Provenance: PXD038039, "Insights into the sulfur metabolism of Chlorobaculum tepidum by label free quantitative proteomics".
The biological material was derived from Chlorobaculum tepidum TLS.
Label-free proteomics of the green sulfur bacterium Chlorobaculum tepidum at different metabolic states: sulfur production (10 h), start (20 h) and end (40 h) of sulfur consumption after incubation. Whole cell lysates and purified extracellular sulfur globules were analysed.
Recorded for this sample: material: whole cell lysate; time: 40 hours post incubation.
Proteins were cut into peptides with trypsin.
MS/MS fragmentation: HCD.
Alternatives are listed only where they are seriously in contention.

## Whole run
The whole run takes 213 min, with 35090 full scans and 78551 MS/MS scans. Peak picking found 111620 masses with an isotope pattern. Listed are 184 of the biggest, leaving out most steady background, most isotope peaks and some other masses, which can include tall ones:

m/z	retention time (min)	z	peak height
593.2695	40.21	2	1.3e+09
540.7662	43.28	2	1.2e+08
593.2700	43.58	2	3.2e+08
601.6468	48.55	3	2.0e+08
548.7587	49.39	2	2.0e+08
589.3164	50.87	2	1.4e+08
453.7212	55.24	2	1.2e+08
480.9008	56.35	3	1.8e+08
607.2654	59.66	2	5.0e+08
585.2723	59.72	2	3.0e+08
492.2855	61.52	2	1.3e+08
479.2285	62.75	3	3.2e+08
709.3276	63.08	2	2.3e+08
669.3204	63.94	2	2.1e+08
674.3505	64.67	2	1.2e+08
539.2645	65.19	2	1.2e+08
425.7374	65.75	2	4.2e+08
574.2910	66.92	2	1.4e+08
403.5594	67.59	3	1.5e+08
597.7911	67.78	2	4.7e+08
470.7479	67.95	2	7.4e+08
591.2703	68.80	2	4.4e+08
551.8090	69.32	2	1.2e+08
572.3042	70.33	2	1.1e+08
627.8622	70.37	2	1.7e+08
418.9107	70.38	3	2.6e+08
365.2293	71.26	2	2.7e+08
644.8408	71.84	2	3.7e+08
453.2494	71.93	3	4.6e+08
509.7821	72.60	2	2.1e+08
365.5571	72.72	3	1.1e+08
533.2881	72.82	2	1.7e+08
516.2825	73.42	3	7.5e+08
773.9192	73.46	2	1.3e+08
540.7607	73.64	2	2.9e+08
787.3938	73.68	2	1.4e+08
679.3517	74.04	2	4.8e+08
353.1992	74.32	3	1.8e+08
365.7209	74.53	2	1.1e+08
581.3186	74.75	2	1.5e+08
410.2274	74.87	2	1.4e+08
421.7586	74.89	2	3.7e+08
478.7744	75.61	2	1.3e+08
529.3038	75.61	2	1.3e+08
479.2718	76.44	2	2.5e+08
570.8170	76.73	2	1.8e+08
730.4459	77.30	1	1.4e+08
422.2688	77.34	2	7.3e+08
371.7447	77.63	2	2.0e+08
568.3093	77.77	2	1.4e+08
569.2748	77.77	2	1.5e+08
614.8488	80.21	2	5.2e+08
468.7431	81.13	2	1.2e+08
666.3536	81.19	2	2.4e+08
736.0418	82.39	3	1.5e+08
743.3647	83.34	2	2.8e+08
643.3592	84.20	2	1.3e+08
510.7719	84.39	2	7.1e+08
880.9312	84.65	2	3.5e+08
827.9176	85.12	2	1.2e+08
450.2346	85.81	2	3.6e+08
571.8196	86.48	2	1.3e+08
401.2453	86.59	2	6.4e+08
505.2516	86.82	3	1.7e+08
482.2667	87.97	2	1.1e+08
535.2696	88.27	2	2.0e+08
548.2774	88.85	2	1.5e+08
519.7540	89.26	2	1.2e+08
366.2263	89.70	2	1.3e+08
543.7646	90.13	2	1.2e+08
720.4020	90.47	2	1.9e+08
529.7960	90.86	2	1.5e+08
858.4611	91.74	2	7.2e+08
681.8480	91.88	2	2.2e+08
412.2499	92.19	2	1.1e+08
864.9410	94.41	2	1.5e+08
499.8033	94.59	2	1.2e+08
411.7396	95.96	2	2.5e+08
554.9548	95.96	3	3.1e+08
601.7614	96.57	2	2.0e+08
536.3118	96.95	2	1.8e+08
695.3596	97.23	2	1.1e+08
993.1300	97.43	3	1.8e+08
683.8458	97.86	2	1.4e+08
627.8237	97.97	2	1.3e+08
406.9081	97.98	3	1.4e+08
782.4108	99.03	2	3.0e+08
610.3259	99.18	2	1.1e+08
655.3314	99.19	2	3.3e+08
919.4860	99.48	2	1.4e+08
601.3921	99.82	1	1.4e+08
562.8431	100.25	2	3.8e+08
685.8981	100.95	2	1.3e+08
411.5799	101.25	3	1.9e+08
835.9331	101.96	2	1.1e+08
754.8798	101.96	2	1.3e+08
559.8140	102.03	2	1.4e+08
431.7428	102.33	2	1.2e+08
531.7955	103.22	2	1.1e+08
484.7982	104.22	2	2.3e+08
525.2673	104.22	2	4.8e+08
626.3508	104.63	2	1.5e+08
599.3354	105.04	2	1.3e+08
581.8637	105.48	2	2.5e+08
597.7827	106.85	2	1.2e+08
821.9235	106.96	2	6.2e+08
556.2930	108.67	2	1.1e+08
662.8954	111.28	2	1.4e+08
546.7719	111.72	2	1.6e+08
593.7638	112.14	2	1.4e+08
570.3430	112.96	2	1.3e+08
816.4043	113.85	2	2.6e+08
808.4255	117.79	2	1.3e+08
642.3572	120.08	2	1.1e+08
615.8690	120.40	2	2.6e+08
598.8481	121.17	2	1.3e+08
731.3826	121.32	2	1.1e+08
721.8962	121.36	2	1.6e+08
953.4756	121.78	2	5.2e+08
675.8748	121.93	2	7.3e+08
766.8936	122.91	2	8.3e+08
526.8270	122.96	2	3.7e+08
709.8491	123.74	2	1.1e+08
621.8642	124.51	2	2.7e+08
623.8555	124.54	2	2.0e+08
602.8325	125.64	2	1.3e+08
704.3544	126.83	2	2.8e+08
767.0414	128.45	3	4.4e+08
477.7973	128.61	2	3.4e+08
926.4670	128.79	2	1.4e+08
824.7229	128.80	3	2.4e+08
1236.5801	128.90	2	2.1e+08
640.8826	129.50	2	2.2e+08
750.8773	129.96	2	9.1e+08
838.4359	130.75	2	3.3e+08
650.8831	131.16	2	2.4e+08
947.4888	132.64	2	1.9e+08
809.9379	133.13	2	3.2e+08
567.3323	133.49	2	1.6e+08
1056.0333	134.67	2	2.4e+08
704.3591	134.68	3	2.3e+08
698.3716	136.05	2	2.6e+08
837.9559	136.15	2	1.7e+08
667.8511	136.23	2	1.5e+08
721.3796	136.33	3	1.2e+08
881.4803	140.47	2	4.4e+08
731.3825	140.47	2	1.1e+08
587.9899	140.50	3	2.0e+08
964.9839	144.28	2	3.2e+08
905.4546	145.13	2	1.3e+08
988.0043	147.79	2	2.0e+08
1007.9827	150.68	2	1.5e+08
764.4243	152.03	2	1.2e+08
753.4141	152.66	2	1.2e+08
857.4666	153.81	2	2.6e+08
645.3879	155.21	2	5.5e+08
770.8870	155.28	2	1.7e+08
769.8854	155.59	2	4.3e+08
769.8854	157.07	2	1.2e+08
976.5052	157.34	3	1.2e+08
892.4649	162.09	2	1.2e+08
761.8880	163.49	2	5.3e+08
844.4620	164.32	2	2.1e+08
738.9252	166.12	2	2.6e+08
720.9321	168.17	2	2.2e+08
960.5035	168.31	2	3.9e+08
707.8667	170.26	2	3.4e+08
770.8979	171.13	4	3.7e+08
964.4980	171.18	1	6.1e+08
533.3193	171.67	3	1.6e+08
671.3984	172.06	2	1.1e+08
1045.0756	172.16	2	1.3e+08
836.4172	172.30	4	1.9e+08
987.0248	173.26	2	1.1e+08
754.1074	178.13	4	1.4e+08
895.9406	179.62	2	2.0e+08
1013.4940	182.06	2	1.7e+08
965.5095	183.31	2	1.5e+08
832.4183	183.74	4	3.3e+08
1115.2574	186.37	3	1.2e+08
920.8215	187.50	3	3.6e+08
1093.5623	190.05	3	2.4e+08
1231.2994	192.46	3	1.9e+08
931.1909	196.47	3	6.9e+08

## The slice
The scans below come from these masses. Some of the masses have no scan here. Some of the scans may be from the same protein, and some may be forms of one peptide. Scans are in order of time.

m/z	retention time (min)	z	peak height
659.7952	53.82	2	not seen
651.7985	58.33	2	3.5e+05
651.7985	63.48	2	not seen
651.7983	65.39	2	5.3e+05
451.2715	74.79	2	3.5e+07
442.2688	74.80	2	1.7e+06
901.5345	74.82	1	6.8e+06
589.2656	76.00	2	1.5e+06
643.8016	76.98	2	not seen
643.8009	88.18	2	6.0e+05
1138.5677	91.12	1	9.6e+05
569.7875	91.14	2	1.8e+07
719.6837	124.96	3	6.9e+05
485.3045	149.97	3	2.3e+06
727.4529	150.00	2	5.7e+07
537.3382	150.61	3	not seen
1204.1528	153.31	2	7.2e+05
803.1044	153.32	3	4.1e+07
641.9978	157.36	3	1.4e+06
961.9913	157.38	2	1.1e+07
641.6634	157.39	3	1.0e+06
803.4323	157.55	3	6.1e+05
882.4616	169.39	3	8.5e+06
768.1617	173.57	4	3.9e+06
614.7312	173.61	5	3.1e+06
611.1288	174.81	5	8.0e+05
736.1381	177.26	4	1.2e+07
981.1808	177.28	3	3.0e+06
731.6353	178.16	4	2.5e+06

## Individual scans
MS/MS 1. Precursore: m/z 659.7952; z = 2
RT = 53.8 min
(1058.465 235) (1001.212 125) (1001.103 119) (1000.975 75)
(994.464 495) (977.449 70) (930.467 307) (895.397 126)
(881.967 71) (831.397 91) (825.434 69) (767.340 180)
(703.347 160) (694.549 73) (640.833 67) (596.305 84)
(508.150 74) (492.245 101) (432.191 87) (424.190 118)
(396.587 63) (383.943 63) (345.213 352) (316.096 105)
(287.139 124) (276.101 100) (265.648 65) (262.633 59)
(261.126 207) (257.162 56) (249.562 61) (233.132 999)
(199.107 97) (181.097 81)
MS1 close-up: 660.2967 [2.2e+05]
Putative peptide: M[Oxidation]IYQM[Dioxidation]QMPTK
Certainty: outside chance, 25%
Could also be: M[Oxidation]IYQMQM[Dioxidation]PTK, outside chance, 10%
Protein: DNA-directed RNA polymerase subunit alpha (rpoA, Q8KAJ8), if the peptide is right
Peaks accounted for (top candidate):
- y3, 345.21
- y6, 767.34
- y7, 895.40
- y8, 1058.47
- b2, 261.13
- b3, 424.19
- a2, 233.13
- int(PT-H2O), 181.10
- int(PT), 199.11

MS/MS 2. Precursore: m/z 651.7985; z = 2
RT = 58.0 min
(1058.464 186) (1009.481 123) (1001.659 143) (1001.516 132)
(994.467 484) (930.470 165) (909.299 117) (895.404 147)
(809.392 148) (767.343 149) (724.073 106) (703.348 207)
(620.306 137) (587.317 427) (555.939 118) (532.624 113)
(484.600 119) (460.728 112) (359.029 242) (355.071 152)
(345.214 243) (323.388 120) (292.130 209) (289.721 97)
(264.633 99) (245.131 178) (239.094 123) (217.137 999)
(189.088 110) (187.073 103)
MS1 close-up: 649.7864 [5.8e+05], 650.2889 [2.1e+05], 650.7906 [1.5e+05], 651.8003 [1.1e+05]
Putative peptide: MIYQM[Oxidation]QM[Oxidation]PTK
Certainty: secure, 99%
Protein: DNA-directed RNA polymerase subunit alpha (rpoA, Q8KAJ8)
Peaks accounted for:
- y3, 345.21
- y5, 620.31
- y6, 767.34
- y7, 895.40
- y8, 1058.46
- b2, 245.13
- y6-CH4SO, 703.35
- y8-CH4SO, 994.47
- a2, 217.14

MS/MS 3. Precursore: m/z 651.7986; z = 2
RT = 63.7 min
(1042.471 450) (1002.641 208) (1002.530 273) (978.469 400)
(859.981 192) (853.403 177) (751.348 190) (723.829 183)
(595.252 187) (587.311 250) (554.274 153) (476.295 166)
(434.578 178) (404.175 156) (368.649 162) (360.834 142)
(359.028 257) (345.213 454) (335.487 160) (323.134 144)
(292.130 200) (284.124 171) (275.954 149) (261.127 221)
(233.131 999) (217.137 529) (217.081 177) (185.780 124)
Putative peptide: M[Oxidation]IYQM[Oxidation]QMPTK
Certainty: favoured, 70%
Could also be: M[Oxidation]IYQMQM[Oxidation]PTK, outside chance, 20%
Protein: DNA-directed RNA polymerase subunit alpha (rpoA, Q8KAJ8)
Peaks accounted for (top candidate):
- y3, 345.21
- y6, 751.35
- y8, 1042.47
- b2, 261.13
- y8-CH4SO, 978.47
- a2, 233.13

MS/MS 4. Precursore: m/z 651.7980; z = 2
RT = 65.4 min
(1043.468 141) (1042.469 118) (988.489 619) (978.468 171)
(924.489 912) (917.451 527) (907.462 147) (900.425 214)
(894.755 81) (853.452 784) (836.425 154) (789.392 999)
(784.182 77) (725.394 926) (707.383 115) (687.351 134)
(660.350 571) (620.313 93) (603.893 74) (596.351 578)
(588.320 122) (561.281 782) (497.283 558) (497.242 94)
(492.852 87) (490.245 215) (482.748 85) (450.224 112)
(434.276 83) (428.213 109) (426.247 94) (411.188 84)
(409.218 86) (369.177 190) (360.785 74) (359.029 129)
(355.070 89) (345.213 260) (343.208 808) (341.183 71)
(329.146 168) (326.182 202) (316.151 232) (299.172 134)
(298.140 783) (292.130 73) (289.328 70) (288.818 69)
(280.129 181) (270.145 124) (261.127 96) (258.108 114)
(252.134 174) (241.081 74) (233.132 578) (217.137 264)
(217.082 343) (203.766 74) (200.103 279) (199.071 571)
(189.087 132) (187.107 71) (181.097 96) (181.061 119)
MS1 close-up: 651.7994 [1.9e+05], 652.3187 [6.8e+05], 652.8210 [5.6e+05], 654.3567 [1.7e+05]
Putative peptide: M[Oxidation]IYQMQM[Oxidation]PTK
Certainty: uncertain, 45%
Could also be: M[Oxidation]IYQM[Oxidation]QMPTK, uncertain, 40%
Protein: DNA-directed RNA polymerase subunit alpha (rpoA, Q8KAJ8)
Peaks accounted for (top candidate):
- y3, 345.21
- y5, 620.31
- y8, 1042.47
- b2, 261.13
- y6-CH4SO, 687.35
- y8-CH4SO, 978.47
- a2, 233.13
- y8 M+1, 1043.47

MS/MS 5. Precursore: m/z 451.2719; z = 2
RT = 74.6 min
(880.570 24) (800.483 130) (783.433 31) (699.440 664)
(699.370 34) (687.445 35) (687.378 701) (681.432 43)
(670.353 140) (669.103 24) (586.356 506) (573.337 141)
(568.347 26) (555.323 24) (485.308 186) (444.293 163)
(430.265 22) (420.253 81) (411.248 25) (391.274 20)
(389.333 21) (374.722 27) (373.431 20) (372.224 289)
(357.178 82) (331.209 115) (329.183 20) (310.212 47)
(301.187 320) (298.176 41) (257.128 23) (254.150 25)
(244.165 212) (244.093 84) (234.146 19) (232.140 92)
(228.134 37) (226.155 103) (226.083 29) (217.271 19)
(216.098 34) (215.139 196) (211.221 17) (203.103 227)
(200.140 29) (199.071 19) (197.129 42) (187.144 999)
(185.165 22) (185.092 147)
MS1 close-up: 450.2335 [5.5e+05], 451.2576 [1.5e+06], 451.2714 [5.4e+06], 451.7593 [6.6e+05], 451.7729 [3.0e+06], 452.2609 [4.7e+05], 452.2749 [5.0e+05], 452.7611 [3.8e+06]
Putative peptide: TTLTLAGPK
Certainty: secure, 99%
Protein: DNA-directed RNA polymerase subunit alpha (rpoA, Q8KAJ8)
Peaks accounted for:
- y2, 244.17
- y3, 301.19
- y4, 372.22
- y5, 485.31
- y6, 586.36
- y7, 699.44
- y8, 800.48
- b2, 203.10
- y2-H2O, 226.16
- y6-H2O, 568.35
- y7-H2O, 681.43
- b2-H2O, 185.09
- b3-H2O, 298.18
Looks chimeric with: TLNELVGR, 2+, precursor 451.26. Ions: b2 215.14, y2 232.14, b3 329.18, y3 331.21, y4 444.29, y5 573.34, y6 687.38

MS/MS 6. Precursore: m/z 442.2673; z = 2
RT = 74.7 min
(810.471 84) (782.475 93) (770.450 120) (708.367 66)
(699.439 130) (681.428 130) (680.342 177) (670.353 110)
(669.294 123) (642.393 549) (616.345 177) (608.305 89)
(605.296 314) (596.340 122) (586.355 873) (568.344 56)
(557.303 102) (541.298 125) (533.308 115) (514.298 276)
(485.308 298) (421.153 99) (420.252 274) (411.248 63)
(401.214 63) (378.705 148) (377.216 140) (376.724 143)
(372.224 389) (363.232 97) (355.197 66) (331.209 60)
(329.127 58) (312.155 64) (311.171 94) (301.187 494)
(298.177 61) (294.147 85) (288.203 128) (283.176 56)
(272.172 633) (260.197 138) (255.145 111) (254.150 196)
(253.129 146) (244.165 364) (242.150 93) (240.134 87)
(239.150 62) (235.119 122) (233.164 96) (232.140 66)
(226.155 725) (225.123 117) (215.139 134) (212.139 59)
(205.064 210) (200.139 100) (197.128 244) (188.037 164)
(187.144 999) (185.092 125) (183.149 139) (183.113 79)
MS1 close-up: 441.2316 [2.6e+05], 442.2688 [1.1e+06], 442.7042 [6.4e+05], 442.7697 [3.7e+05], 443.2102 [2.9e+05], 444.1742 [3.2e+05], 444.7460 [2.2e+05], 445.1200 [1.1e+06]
Relative to scan 5, the neutral mass is about 18.01 Da lighter. Shared peaks include scan 5's y2, y3, y4, y5, y6 and y7. Shifted by that mass: scan 5's b2 to 185.09, y8 to 782.48.
Putative peptide: TT[Dehydrated]LTLAGPK
Certainty: favoured, 65%
Could also be: T[Dehydrated]TLTLAGPK, outside chance, 25%
Protein: DNA-directed RNA polymerase subunit alpha (rpoA, Q8KAJ8)
Peaks accounted for (top candidate):
- y2, 244.17
- y3, 301.19
- y4, 372.22
- y5, 485.31
- y6, 586.36
- y7, 699.44
- y8, 782.48
- b2, 185.09
- b3, 298.18
- y2-H2O, 226.16
- y3-H2O, 283.18
- y4-NH3, 355.20
- y6-H2O, 568.34
- y7-H2O, 681.43
- int(LAG), 242.15

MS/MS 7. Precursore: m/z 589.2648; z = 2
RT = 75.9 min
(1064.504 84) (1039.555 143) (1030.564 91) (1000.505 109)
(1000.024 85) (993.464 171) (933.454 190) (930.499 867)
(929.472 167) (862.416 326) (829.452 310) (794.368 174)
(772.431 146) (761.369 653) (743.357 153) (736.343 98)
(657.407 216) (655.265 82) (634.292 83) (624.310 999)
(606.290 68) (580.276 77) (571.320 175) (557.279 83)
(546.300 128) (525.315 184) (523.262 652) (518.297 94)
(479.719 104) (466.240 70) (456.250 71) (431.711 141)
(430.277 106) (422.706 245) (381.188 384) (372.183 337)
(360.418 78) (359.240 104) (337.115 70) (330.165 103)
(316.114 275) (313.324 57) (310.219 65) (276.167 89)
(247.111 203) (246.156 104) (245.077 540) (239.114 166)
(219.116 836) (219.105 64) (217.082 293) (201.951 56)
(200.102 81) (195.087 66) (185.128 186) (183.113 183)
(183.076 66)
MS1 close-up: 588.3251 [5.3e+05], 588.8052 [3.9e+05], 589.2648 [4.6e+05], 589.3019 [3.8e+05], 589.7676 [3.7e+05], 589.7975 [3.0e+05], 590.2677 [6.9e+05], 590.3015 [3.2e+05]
Putative peptide: DEATHTGSFGR
Certainty: secure, 99%
Protein: DNA-directed RNA polymerase subunit alpha (rpoA, Q8KAJ8)
Peaks accounted for:
- y4, 466.24
- y5, 523.26
- y6, 624.31
- y7, 761.37
- y7++, 381.19
- y8, 862.42
- y8++, 431.71
- y9, 933.45
- b2, 245.08
- b3, 316.11
- b6, 655.27
- y7-H2O, 743.36
- y7-H2O++, 372.18
- y8-H2O++, 422.71
- a2, 217.08
- int(TH), 239.11

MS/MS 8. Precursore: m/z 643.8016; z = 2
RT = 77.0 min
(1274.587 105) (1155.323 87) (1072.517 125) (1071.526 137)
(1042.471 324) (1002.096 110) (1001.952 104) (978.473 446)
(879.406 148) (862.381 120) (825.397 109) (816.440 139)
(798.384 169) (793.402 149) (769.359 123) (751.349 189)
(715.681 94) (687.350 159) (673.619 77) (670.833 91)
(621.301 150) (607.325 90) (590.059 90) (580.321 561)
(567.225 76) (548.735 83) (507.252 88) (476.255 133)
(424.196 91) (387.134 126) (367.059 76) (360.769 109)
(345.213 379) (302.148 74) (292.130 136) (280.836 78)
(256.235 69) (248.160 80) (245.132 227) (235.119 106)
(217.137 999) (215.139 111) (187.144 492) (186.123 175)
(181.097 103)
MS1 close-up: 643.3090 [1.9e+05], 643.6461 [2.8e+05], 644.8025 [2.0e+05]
Against scan 2, the neutral mass is about 15.99 Da lighter. The peaks in common include that scan's b2 and y3. Shifted by that mass: scan 2's y6 to 751.35, y7 to 879.41, y8 to 1042.47.
Putative peptide: MIYQM[Oxidation]QMPTK
Certainty: secure, 98%
Protein: DNA-directed RNA polymerase subunit alpha (rpoA, Q8KAJ8)
Peaks accounted for:
- y2, 248.16
- y3, 345.21
- y4, 476.26
- y6, 751.35
- y7, 879.41
- y8, 1042.47
- b2, 245.13
- y6-CH4SO, 687.35
- y7-NH3, 862.38
- y8-CH4SO, 978.47
- a2, 217.14
- int(YQM[Oxidation]Q), 567.23

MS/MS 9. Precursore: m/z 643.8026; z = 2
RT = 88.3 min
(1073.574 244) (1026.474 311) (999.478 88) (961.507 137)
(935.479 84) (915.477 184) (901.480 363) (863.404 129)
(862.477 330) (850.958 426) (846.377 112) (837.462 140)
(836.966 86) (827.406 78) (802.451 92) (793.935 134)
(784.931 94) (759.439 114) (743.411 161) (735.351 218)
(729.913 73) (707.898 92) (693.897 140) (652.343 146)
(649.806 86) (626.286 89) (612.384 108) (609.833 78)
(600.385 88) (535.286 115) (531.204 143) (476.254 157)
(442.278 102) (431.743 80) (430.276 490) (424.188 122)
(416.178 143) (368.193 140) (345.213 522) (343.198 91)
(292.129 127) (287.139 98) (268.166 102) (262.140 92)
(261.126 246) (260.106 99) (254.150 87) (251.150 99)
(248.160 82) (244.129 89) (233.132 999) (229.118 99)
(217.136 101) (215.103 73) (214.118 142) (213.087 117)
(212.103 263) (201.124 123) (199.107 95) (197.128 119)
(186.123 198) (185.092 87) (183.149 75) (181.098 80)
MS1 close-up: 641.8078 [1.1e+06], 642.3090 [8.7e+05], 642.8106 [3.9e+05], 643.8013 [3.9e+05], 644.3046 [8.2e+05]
Same precursor as scan 8, but 11 min later. A modification may sit on another residue here, which would move the fragments between the two sites. The peaks in common include that scan's y2, y3 and y4.
Putative peptide: M[Oxidation]IYQMQMPTK
Certainty: secure, 99%
Protein: DNA-directed RNA polymerase subunit alpha (rpoA, Q8KAJ8)
Peaks accounted for:
- y2, 248.16
- y3, 345.21
- y4, 476.25
- y6, 735.35
- y7, 863.40
- y8, 1026.47
- b2, 261.13
- b3, 424.19
- y7-NH3, 846.38
- b2-CH4SO, 197.13
- a2, 233.13

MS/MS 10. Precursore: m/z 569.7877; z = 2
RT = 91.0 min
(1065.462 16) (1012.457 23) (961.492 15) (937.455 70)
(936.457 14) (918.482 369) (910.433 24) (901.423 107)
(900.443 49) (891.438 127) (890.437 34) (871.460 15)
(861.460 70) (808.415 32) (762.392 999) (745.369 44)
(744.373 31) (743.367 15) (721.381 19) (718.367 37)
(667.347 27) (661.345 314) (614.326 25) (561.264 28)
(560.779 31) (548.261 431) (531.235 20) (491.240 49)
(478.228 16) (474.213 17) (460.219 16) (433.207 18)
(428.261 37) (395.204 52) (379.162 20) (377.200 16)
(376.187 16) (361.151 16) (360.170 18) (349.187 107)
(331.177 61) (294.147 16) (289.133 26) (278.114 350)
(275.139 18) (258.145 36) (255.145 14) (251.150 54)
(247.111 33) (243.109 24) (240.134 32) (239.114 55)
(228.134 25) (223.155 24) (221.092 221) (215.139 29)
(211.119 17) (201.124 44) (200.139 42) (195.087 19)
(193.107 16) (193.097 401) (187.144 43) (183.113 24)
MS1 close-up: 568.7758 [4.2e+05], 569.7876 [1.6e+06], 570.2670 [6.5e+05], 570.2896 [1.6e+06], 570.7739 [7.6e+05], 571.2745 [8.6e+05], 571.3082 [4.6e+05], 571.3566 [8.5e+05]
Putative peptide: GYGVTLGNAMR
Certainty: secure, 99%
Protein: DNA-directed RNA polymerase subunit alpha (rpoA, Q8KAJ8)
Peaks accounted for:
- y3, 377.20
- y4, 491.24
- y5, 548.26
- y6, 661.35
- y6++, 331.18
- y8, 861.46
- y9, 918.48
- b2, 221.09
- b3, 278.11
- b5, 478.23
- y2-NH3, 289.13
- y3-NH3, 360.17
- y4-NH3, 474.21
- y5-NH3, 531.24
- y7-NH3, 745.37
- b5-H2O, 460.22
- b8-H2O, 744.37
- a2, 193.10
- prec-H2O++, 560.78
- int(VT-H2O), 183.11
- int(TL-CO), 187.14
- int(VT), 201.12
- int(TL), 215.14
- int(GVT-H2O), 240.13
- int(GNA), 243.11
- int(GVT), 258.15
Looks chimeric with: VM[Oxidation]FEADGVPR, 2+, precursor 568.77. Ions: b2 247.11, y4 428.26, y6 614.33, y7 743.37, y8 890.44

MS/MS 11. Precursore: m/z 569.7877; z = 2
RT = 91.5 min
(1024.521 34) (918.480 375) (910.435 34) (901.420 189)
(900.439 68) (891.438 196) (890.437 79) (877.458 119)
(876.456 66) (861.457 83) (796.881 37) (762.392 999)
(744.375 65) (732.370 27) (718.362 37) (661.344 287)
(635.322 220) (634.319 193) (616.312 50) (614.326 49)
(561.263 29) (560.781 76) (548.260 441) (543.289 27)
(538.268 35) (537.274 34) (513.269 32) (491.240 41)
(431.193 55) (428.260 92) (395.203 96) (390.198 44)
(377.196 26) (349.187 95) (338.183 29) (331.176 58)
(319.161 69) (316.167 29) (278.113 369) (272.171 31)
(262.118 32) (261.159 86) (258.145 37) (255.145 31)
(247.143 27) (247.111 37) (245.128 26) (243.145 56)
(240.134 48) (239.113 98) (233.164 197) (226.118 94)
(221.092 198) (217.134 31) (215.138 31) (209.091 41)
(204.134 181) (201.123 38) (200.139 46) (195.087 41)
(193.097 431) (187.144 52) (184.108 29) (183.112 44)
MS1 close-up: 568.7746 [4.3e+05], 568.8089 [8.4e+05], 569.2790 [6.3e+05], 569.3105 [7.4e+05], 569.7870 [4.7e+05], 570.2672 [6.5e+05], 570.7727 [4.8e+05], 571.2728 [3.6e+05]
The same precursor as scan 10. Shared peaks include scan 10's b3, y3, y4, y5, y6, y6++, y8 and y9.
Putative peptide: GYGVTLGNAMR
Certainty: secure, 99%
Protein: DNA-directed RNA polymerase subunit alpha (rpoA, Q8KAJ8)
Peaks accounted for:
- y3, 377.20
- y4, 491.24
- y5, 548.26
- y6, 661.34
- y6++, 331.18
- y8, 861.46
- y9, 918.48
- b2, 221.09
- b3, 278.11
- a2, 193.10
- prec-H2O++, 560.78
- int(VT-H2O), 183.11
- int(TL-CO), 187.14
- int(VT), 201.12
- int(TL), 215.14
- int(GVT-H2O), 240.13
- int(GVT), 258.15
Looks chimeric with: VM[Oxidation]FEADGVPR, 2+, precursor 568.77. Ions: b2 247.11, y2 272.17, y4 428.26, y5 543.29, y6 614.33, y8 890.44

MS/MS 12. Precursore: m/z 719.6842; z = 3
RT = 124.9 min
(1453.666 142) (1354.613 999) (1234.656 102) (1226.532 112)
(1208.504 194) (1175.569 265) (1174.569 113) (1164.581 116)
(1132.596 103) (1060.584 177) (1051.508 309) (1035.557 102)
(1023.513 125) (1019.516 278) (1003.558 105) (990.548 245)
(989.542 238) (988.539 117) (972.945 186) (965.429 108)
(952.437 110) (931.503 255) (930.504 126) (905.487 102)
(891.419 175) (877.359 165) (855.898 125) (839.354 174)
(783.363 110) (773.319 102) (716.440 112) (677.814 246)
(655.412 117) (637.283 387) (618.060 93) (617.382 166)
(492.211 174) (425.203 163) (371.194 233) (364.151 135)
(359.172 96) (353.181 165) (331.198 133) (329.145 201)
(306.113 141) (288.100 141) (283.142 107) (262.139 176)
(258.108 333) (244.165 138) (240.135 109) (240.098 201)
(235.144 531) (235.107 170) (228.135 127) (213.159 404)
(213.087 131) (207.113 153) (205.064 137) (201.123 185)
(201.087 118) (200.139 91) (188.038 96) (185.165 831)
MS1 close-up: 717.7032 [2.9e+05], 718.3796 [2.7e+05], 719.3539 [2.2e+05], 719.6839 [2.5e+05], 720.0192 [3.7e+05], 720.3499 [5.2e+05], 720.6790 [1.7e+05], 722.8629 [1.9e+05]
Putative peptide: VLYAEQVPEIVQEPDYDK with a sodium ion in place of a proton (+21.982 Da) (unlocalised)
Certainty: probable, 90%
Protein: Thiol peroxidase (tpx, Q8KED5)
Peaks accounted for:
- y2, 262.14
- y3, 425.20
- y5, 637.28
- y11, 1354.61
- y11++, 677.81
- y14++, 855.90
- y15++, 891.42
- y16++, 972.95
- b2, 213.16
- b9, 1051.51
- b10, 1164.58
- y7-NH3, 877.36
- a2, 185.17
- a9, 1023.51
- int(AEQ), 329.15
- int(YAE), 364.15
- int(YAEQ), 492.21

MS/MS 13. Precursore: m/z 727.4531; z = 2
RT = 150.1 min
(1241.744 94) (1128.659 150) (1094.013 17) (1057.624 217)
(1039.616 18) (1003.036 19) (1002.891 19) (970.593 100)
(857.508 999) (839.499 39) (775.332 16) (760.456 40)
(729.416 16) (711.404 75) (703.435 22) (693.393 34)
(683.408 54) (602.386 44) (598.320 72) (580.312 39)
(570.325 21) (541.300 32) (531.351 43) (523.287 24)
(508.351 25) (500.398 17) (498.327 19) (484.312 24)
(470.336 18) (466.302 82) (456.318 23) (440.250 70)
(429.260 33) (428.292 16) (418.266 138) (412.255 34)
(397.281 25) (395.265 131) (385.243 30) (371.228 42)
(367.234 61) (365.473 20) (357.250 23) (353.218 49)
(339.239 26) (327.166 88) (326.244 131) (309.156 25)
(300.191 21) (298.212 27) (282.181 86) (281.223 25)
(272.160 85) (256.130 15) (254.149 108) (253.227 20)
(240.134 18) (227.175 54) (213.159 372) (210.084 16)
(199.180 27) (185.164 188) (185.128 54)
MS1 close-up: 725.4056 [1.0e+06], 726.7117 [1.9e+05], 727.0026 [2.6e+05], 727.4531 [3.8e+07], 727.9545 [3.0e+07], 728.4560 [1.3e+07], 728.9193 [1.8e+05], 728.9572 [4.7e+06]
Putative peptide: VLLASLPGTAITGIK
Certainty: secure, 99%
Protein: DNA-directed RNA polymerase subunit alpha (rpoA, Q8KAJ8)
Peaks accounted for:
- y4, 418.27
- y5, 531.35
- y6, 602.39
- y7, 703.44
- y8, 760.46
- y9, 857.51
- y9++, 429.26
- y10, 970.59
- y11, 1057.62
- y12, 1128.66
- y13, 1241.74
- b2, 213.16
- b3, 326.24
- b4, 397.28
- b5, 484.31
- y3-NH3, 300.19
- y9-H2O, 839.50
- y11-H2O, 1039.62
- b5-H2O, 466.30
- a2, 185.16
- a5, 456.32
- int(LA), 185.13
- int(LL-CO), 199.18
- int(LL), 227.18
- int(LAS-H2O), 254.15
- int(PGT), 256.13
- int(LAS), 272.16
- int(LLA), 298.21
- int(PGTA), 327.17
- int(LLAS), 385.24
- int(PGTAI), 440.25
- int(PGTAIT), 541.30

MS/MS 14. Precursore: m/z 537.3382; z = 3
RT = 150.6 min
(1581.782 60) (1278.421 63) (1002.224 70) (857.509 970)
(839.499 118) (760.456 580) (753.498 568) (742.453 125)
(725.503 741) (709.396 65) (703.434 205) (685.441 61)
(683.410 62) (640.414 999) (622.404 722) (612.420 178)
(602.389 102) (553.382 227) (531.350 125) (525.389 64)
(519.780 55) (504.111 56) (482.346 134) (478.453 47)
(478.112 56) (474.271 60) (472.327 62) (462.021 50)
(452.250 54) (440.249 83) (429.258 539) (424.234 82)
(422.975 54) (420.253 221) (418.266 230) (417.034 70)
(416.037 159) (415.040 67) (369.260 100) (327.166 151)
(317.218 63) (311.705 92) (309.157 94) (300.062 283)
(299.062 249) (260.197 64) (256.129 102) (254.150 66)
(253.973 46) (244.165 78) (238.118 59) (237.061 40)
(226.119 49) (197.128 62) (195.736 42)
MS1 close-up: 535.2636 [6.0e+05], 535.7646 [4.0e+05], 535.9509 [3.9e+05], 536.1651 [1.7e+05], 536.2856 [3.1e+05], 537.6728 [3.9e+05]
Compared with scan 13, the neutral mass is about 156.10 Da heavier. Shared peaks include scan 13's y4, y5, y6, y7, y8, y9 and y9++. Shifted by that mass: that scan's b2 to 369.26 (b3 here), b3 to 482.35 (b4 here), b4 to 553.38 (b5 here), b5 to 640.41 (b6 here).
Putative peptide: RVLLASLPGTAITGIK
Certainty: secure, 99%
Protein: DNA-directed RNA polymerase subunit alpha (rpoA, Q8KAJ8)
Peaks accounted for:
- y2, 260.20
- y3, 317.22
- y4, 418.27
- y5, 531.35
- y6, 602.39
- y7, 703.43
- y8, 760.46
- y9, 857.51
- y9++, 429.26
- b3, 369.26
- b4, 482.35
- b5, 553.38
- b6, 640.41
- b7, 753.50
- y9-H2O, 839.50
- y9-H2O++, 420.25
- b6-H2O, 622.40
- b6-H2O++, 311.71
- a5, 525.39
- a6, 612.42
- a7, 725.50
- int(PGT-H2O), 238.12
- int(PGT), 256.13
- int(PGTA), 327.17
- int(PGTAI), 440.25

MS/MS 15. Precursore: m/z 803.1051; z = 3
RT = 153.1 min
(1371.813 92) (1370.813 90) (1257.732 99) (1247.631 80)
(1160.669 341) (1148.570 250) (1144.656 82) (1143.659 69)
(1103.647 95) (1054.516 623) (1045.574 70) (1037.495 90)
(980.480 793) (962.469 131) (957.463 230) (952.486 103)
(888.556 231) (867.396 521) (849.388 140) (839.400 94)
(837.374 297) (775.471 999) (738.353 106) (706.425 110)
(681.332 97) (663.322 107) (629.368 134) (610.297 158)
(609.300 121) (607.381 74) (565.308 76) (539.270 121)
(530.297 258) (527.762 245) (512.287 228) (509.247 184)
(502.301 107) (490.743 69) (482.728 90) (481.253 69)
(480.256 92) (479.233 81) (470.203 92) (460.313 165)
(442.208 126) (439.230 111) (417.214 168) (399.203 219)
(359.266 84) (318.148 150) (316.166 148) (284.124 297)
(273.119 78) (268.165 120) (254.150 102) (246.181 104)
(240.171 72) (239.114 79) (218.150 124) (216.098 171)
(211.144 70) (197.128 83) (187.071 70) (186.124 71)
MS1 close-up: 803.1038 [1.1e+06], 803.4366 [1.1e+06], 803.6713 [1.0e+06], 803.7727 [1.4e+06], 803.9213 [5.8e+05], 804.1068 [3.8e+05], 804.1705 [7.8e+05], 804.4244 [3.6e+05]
Putative peptide: GNSIHTAGELPAVGSQLPAFTLVK
Certainty: secure, 99%
Protein: Thiol peroxidase (tpx, Q8KED5)
Peaks accounted for:
- y2, 246.18
- y3, 359.27
- y4, 460.31
- y5, 607.38
- y7, 775.47
- y8, 888.56
- y10, 1103.65
- y11, 1160.67
- b5, 509.25
- b6, 610.30
- b7, 681.33
- b8, 738.35
- b9, 867.40
- b10, 980.48
- b10++, 490.74
- b11++, 539.27
- b12, 1148.57
- b13, 1247.63
- b7-H2O, 663.32
- b9-H2O, 849.39
- b10-H2O, 962.47
- a5, 481.25
- a9, 839.40
- a10, 952.49
- int(GE), 187.07
- int(LP), 211.14
- int(SQ), 216.10
- int(HT), 239.11
- int(PAV), 268.17
- int(GSQ), 273.12
- int(PAF), 316.17
- int(PAFT), 417.21
- int(SIHT), 439.23
- int(PAFTL), 530.30
- int(PAFTLV), 629.37

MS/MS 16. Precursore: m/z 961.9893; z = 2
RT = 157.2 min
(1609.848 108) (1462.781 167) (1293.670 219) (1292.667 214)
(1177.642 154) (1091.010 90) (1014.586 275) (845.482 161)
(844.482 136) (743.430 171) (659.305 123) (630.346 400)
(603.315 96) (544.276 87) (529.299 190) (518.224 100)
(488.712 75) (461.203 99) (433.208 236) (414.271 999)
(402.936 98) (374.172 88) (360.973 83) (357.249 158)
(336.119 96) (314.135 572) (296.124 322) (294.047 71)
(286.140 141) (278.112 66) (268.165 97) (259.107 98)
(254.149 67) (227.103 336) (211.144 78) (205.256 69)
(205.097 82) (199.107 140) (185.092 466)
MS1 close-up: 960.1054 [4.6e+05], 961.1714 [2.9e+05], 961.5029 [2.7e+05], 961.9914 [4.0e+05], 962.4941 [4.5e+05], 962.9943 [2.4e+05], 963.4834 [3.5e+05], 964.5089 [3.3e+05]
Putative peptide: SPEFGLDYGLTITDGPLK
Certainty: secure, 99%
Protein: Thiol peroxidase (tpx, Q8KED5)
Peaks accounted for:
- y3, 357.25
- y4, 414.27
- y5, 529.30
- y6, 630.35
- y7, 743.43
- y8, 844.48
- y10, 1014.59
- y11, 1177.64
- y12, 1292.67
- y14, 1462.78
- y15, 1609.85
- b2, 185.09
- b3, 314.14
- b4, 461.20
- b5, 518.22
- b3-H2O, 296.12
- a3, 286.14
- a4, 433.21
- int(PE-CO), 199.11
- int(FG), 205.10
- int(PL), 211.14
- int(PE), 227.10
- int(GPL), 268.17
- int(DYG), 336.12
- int(PEF), 374.17
- int(PEFGL), 544.28
- int(PEFGLD), 659.31
- y12 M+1, 1293.67

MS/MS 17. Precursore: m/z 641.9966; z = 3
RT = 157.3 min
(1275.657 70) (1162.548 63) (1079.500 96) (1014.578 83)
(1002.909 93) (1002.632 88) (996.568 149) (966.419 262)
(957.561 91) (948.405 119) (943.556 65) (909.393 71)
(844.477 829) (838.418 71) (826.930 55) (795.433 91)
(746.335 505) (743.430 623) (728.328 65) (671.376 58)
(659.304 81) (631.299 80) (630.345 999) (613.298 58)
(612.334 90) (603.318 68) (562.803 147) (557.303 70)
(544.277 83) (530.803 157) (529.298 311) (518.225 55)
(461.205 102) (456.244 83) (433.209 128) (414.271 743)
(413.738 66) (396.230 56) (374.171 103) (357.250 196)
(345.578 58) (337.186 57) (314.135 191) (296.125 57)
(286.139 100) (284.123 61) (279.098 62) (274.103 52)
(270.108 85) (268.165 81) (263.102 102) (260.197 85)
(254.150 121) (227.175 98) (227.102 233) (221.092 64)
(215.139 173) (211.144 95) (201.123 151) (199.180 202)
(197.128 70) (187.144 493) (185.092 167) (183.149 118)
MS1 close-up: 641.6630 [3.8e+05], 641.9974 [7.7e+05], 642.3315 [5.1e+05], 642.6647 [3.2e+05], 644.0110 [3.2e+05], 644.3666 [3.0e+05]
Putative peptide: SPEFGLDYGLTITDGPLK at M+1
Certainty: secure, 99%
Protein: Thiol peroxidase (tpx, Q8KED5)
Peaks accounted for:
- y2, 260.20
- y3, 357.25
- y4, 414.27
- y5, 529.30
- y6, 630.35
- y7, 743.43
- y8, 844.48
- y9, 957.56
- y10, 1014.58
- b2, 185.09
- b3, 314.14
- b4, 461.21
- b5, 518.23
- b7, 746.34
- b8, 909.39
- b9, 966.42
- b10, 1079.50
- y6-H2O, 612.33
- y8-H2O++, 413.74
- y10-H2O, 996.57
- y12-NH3, 1275.66
- b3-H2O, 296.13
- b6-H2O, 613.30
- b7-H2O, 728.33
- b9-H2O, 948.41
- b11-H2O, 1162.55
- a3, 286.14
- a4, 433.21
- int(PL-CO), 183.15
- int(LT-CO), 187.14
- int(LT-H2O), 197.13
- int(PL), 211.14
- int(LT), 215.14
- int(YG), 221.09
- int(PE), 227.10
- int(GPL), 268.17
- int(DGP), 270.11
- int(TDG), 274.10
- int(DY), 279.10
- int(PEF), 374.17
- int(PEFGL), 544.28
- int(PEFGLD), 659.30

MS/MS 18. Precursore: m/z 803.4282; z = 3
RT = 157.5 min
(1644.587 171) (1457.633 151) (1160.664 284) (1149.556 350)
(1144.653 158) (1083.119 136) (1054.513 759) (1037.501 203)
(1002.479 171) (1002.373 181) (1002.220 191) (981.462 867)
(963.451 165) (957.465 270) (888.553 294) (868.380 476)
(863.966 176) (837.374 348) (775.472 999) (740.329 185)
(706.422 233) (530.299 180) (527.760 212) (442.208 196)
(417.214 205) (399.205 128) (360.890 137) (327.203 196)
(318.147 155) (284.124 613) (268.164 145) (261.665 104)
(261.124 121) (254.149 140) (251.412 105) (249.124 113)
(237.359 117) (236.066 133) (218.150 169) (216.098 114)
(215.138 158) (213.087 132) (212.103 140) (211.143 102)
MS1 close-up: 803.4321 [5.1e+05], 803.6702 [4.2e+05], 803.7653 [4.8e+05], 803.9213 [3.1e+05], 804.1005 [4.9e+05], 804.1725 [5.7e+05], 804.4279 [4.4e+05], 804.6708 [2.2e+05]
Relative to scan 15, the neutral mass is about 0.97 Da heavier. The peaks in common include scan 15's y7, y8 and y11. Moved by the same mass: scan 15's b9 to 868.38, b10 to 981.46, b12 to 1149.56.
Putative peptide: GN[Deamidated]SIHTAGELPAVGSQLPAFTLVK
Certainty: favoured, 80%
Protein: Thiol peroxidase (tpx, Q8KED5), if the peptide is right
Peaks accounted for:
- y7, 775.47
- y8, 888.55
- y11, 1160.66
- b9, 868.38
- b10, 981.46
- b12, 1149.56
- b10-H2O, 963.45
- int(PAV), 268.16
- int(PAFT), 417.21
- int(PAFTL), 530.30

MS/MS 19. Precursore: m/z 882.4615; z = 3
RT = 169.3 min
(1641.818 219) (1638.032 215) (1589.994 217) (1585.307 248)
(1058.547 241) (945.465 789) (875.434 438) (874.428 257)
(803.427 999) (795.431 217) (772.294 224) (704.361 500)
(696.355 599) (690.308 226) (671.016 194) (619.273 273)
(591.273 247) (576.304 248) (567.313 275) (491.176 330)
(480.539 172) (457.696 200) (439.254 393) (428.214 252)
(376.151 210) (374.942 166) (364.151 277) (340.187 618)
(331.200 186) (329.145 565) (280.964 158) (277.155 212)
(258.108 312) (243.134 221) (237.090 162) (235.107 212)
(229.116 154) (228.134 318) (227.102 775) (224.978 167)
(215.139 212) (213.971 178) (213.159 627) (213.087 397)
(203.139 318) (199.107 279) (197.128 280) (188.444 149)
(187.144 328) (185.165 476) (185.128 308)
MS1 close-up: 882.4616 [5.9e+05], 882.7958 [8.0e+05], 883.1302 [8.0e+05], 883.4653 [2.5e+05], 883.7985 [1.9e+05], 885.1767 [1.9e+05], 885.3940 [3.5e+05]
Putative peptide: VLYAEQVPEIVQEPDYDKALAALA
Certainty: uncertain, 60%
Protein: Thiol peroxidase (tpx, Q8KED5), if the peptide is right
Peaks accounted for:
- y2, 203.14
- b2, 213.16
- b5, 576.30
- b6, 704.36
- b7, 803.43
- y2-H2O, 185.13
- a2, 185.17

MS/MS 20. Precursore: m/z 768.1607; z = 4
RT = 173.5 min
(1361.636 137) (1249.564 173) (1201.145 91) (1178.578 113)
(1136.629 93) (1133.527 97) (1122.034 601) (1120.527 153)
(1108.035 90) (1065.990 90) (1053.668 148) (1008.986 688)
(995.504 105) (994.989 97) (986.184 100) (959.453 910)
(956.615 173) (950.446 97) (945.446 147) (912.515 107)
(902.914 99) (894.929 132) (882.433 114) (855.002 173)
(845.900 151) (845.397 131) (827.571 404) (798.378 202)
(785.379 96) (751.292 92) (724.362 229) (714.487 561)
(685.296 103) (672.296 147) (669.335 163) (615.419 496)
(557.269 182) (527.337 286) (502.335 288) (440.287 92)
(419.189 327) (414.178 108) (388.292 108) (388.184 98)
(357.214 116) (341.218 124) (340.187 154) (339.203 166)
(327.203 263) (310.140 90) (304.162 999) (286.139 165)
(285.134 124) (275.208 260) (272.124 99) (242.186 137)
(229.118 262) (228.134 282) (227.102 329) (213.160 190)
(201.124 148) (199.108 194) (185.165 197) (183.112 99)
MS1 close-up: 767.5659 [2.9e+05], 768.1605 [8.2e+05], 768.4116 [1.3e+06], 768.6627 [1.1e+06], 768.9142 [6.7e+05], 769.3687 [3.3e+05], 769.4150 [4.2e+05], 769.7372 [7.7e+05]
Putative peptide: IDGVFHEFSTIDGVREDVPEIVLNLKK
Certainty: secure, 99%
Protein: DNA-directed RNA polymerase subunit alpha (rpoA, Q8KAJ8)
Peaks accounted for:
- y2, 275.21
- y3, 388.29
- y4, 502.34
- y5, 615.42
- y6, 714.49
- y7, 827.57
- y8, 956.62
- y9, 1053.67
- y9++, 527.34
- y15++, 855.00
- y16++, 912.52
- y20++, 1136.63
- y21++, 1201.15
- y26+++, 986.18
- b2, 229.12
- b3, 286.14
- b6, 669.34
- b7, 798.38
- b8, 945.45
- b10, 1133.53
- b12, 1361.64
- b17++, 959.45
- b18++, 1008.99
- b20++, 1122.03
- b21++, 1178.58
- b17-H2O++, 950.45
- a2, 201.12
- int(IV-CO), 185.17
- int(PE-CO), 199.11
- int(IV), 213.16
- int(PE), 227.10
- int(LN), 228.13
- int(LK), 242.19
- int(DGV), 272.12
- int(FH), 285.13
- int(VLN), 327.20
- int(PEI), 340.19
- int(LNL), 341.22
- int(FHE), 414.18
- int(IVLN), 440.29

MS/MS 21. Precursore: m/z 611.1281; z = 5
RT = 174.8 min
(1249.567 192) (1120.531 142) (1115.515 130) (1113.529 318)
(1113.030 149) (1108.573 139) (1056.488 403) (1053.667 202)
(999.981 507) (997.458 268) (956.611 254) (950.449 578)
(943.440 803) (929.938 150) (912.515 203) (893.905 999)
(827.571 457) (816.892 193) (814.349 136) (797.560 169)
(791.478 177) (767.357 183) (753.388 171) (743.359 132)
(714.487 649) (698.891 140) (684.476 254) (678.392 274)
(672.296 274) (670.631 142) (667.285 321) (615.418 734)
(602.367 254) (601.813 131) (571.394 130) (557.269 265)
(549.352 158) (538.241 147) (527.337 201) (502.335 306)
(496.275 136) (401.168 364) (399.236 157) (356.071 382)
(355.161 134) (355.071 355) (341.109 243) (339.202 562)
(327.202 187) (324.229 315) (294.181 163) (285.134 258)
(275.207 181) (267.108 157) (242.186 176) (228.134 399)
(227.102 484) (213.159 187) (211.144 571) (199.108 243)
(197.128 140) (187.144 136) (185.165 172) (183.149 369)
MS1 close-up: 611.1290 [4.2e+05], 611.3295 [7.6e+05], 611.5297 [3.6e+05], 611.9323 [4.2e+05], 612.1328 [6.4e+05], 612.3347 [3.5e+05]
Putative peptide: ID[Dehydrated]GVFHEFSTIDGVREDVPEIVLNLKK
Certainty: outside chance, 10%
Could also be: IDGVFHEFST[Dehydrated]IDGVREDVPEIVLNLKK, outside chance, 10%; IDGVFHEFS[Dehydrated]TIDGVREDVPEIVLNLKK, outside chance, 5%; IDGVFHE[Dehydrated]FSTIDGVREDVPEIVLNLKK, outside chance, 5%
Protein: DNA-directed RNA polymerase subunit alpha (rpoA, Q8KAJ8), if the peptide is right
Peaks accounted for (top candidate):
- y2, 275.21
- y4, 502.34
- y5, 615.42
- y6, 714.49
- y7, 827.57
- y8, 956.61
- y9, 1053.67
- y9++, 527.34
- y16++, 912.52
- b10, 1115.52
- b17++, 950.45
- b18++, 999.98
- b20++, 1113.03
- int(VLN), 327.20
- b20++ M+1, 1113.53

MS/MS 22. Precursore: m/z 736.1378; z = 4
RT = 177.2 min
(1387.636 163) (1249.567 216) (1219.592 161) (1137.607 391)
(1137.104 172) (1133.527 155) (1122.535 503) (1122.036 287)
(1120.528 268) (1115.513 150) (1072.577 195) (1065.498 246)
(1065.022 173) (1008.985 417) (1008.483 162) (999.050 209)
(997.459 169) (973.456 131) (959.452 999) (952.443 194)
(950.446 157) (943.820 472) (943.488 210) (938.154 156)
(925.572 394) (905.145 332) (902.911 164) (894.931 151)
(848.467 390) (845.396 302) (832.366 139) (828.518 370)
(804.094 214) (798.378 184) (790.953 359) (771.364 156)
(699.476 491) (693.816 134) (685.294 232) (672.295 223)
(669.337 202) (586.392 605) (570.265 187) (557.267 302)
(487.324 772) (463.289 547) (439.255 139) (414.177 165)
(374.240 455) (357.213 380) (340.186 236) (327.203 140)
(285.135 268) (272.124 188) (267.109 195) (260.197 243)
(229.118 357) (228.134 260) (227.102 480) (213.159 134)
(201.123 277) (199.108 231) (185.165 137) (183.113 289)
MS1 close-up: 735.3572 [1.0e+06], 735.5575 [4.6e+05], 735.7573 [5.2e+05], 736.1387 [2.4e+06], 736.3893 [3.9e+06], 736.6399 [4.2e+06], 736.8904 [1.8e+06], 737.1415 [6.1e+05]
Against scan 20, this peptide measures about 128.09 Da lighter. Recurring here: that scan's b2, b6, b7, b10, b17++, b18++ and b20++. Shifted by that mass: scan 20's y3 to 260.20 (y2 here), y4 to 374.24 (y3 here), y5 to 487.32 (y4 here), y6 to 586.39 (y5 here), y7 to 699.48 (y6 here).
Putative peptide: IDGVFHEFSTIDGVREDVPEIVLNLK
Certainty: secure, 99%
Protein: DNA-directed RNA polymerase subunit alpha (rpoA, Q8KAJ8)
Peaks accounted for:
- y2, 260.20
- y3, 374.24
- y4, 487.32
- y5, 586.39
- y6, 699.48
- y7, 828.52
- y8, 925.57
- y8++, 463.29
- y14++, 790.95
- y15++, 848.47
- y18++, 999.05
- y19++, 1072.58
- y20++, 1137.10
- y21+++, 804.09
- y24+++, 905.15
- y25+++, 943.49
- b2, 229.12
- b6, 669.34
- b7, 798.38
- b10, 1133.53
- b17++, 959.45
- b18++, 1008.99
- b20++, 1122.04
- y3-NH3, 357.21
- b10-H2O, 1115.51
- b17-H2O++, 950.45
- b22-NH3++, 1219.59
- a2, 201.12
- int(IV-CO), 185.17
- int(PE-CO), 199.11
- int(IV), 213.16
- int(PE), 227.10
- int(LN), 228.13
- int(HE), 267.11
- int(DGV), 272.12
- int(FH), 285.14
- int(VLN), 327.20
- int(PEI), 340.19
- int(FHE), 414.18
- int(VPEI), 439.26
- y25+++ M+1, 943.82
- b20++ M+1, 1122.54
- y20++ M+1, 1137.61

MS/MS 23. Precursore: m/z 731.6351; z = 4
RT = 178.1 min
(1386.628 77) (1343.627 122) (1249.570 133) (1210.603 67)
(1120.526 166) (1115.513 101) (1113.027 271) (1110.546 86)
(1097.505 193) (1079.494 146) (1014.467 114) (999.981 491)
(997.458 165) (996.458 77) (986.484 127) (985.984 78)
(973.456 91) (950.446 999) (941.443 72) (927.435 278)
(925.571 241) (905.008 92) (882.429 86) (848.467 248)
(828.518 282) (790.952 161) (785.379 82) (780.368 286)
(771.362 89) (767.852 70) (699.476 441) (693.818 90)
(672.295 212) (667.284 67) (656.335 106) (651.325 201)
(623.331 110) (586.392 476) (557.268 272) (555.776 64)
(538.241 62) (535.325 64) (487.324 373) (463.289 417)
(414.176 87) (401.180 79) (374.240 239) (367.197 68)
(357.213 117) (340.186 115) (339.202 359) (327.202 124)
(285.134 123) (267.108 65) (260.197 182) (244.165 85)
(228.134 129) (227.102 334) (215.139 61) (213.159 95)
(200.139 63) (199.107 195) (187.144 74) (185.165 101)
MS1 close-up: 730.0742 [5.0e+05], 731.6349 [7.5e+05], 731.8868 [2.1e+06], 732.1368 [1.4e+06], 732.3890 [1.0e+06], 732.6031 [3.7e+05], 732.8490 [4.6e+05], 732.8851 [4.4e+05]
Against scan 22, the neutral mass is about 18.01 Da lighter. Recurring here: scan 22's y4, y5, y6, y7, y8, y8++, y14++ and y15++. Moved by the same mass, divided by the ion's charge: scan 22's b6 to 651.33, b7 to 780.37, b10 to 1115.51, b17++ to 950.45, b18++ to 999.98.
Putative peptide: ID[Dehydrated]GVFHEFSTIDGVREDVPEIVLNLK
Certainty: favoured, 80%
Protein: DNA-directed RNA polymerase subunit alpha (rpoA, Q8KAJ8), if the peptide is right
Peaks accounted for:
- y2, 260.20
- y3, 374.24
- y4, 487.32
- y4++, 244.17
- y5, 586.39
- y6, 699.48
- y7, 828.52
- y8, 925.57
- y8++, 463.29
- y14++, 790.95
- y15++, 848.47
- y16++, 905.01
- b4, 367.20
- b6, 651.33
- b7, 780.37
- b8, 927.44
- b9, 1014.47
- b10, 1115.51
- b12, 1343.63
- b17++, 950.45
- b18++, 999.98
- b20++, 1113.03
- y3-NH3, 357.21
- b9-H2O, 996.46
- b10-H2O, 1097.51
- b17-H2O++, 941.44
- a4, 339.20
- a6, 623.33
- int(IV-CO), 185.17
- int(TI-CO), 187.14
- int(PE-CO), 199.11
- int(LN-CO), 200.14
- int(IV), 213.16
- int(TI), 215.14
- int(PE), 227.10
- int(LN), 228.13
- int(HE), 267.11
- int(FH), 285.13
- int(VLN), 327.20
- int(PEI), 340.19
- int(RED), 401.18
- int(FHE), 414.18

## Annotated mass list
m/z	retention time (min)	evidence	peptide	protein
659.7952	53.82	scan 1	M[Oxidation]IYQM[Dioxidation]QMPTK (only a guess)	rpoA, if the peptide is right
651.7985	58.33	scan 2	MIYQM[Oxidation]QM[Oxidation]PTK	rpoA
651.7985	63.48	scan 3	M[Oxidation]IYQM[Oxidation]QMPTK (site uncertain)	rpoA
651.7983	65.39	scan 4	M[Oxidation]IYQMQM[Oxidation]PTK (site uncertain)	rpoA
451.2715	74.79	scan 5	TTLTLAGPK	rpoA
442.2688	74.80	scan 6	TT[Dehydrated]LTLAGPK (site uncertain)	rpoA
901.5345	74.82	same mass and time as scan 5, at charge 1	TTLTLAGPK	rpoA
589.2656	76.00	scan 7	DEATHTGSFGR	rpoA
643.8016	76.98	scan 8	MIYQM[Oxidation]QMPTK	rpoA
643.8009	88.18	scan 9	M[Oxidation]IYQMQMPTK	rpoA
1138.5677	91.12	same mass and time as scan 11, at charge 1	GYGVTLGNAMR	rpoA
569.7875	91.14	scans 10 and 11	GYGVTLGNAMR	rpoA
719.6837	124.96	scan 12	VLYAEQVPEIVQEPDYDK, carrying a sodium ion in place of a proton (+21.982 Da) at an undetermined site	tpx
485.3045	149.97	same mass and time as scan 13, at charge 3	VLLASLPGTAITGIK	rpoA
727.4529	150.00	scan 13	VLLASLPGTAITGIK	rpoA
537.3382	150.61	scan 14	RVLLASLPGTAITGIK	rpoA
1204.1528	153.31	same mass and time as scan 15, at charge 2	GNSIHTAGELPAVGSQLPAFTLVK	tpx
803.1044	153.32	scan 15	GNSIHTAGELPAVGSQLPAFTLVK	tpx
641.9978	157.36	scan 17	SPEFGLDYGLTITDGPLK at M+1	tpx
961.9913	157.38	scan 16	SPEFGLDYGLTITDGPLK	tpx
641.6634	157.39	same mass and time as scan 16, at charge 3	SPEFGLDYGLTITDGPLK	tpx
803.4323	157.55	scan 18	GN[Deamidated]SIHTAGELPAVGSQLPAFTLVK (uncertain)	tpx, if the peptide is right
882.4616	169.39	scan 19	VLYAEQVPEIVQEPDYDKALAALA (uncertain)	tpx, if the peptide is right
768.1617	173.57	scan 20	IDGVFHEFSTIDGVREDVPEIVLNLKK	rpoA
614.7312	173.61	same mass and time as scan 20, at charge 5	IDGVFHEFSTIDGVREDVPEIVLNLKK	rpoA
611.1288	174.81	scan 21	ID[Dehydrated]GVFHEFSTIDGVREDVPEIVLNLKK (only a guess)	rpoA, if the peptide is right
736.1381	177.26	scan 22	IDGVFHEFSTIDGVREDVPEIVLNLK	rpoA
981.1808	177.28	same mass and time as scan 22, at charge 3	IDGVFHEFSTIDGVREDVPEIVLNLK	rpoA
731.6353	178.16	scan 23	ID[Dehydrated]GVFHEFSTIDGVREDVPEIVLNLK (uncertain)	rpoA, if the peptide is right

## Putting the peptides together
- Scans 2, 3, 4, 5, 6, 7, 8, 9, 10, 11, 13, 14, 20 and 22: 8 peptides of DNA-directed RNA polymerase subunit alpha (rpoA, Q8KAJ8). These scans cover residues 1-10, 14-24, 33-86 and 99-107 of its 328 residues. Scans 1, 21 and 23 may belong here too.
- Scans 12, 15, 16 and 17: 3 peptides of Thiol peroxidase (tpx, Q8KED5). These scans cover residues 10-33, 112-129 and 145-162 of its 168 residues. Scans 18 and 19 may belong here too.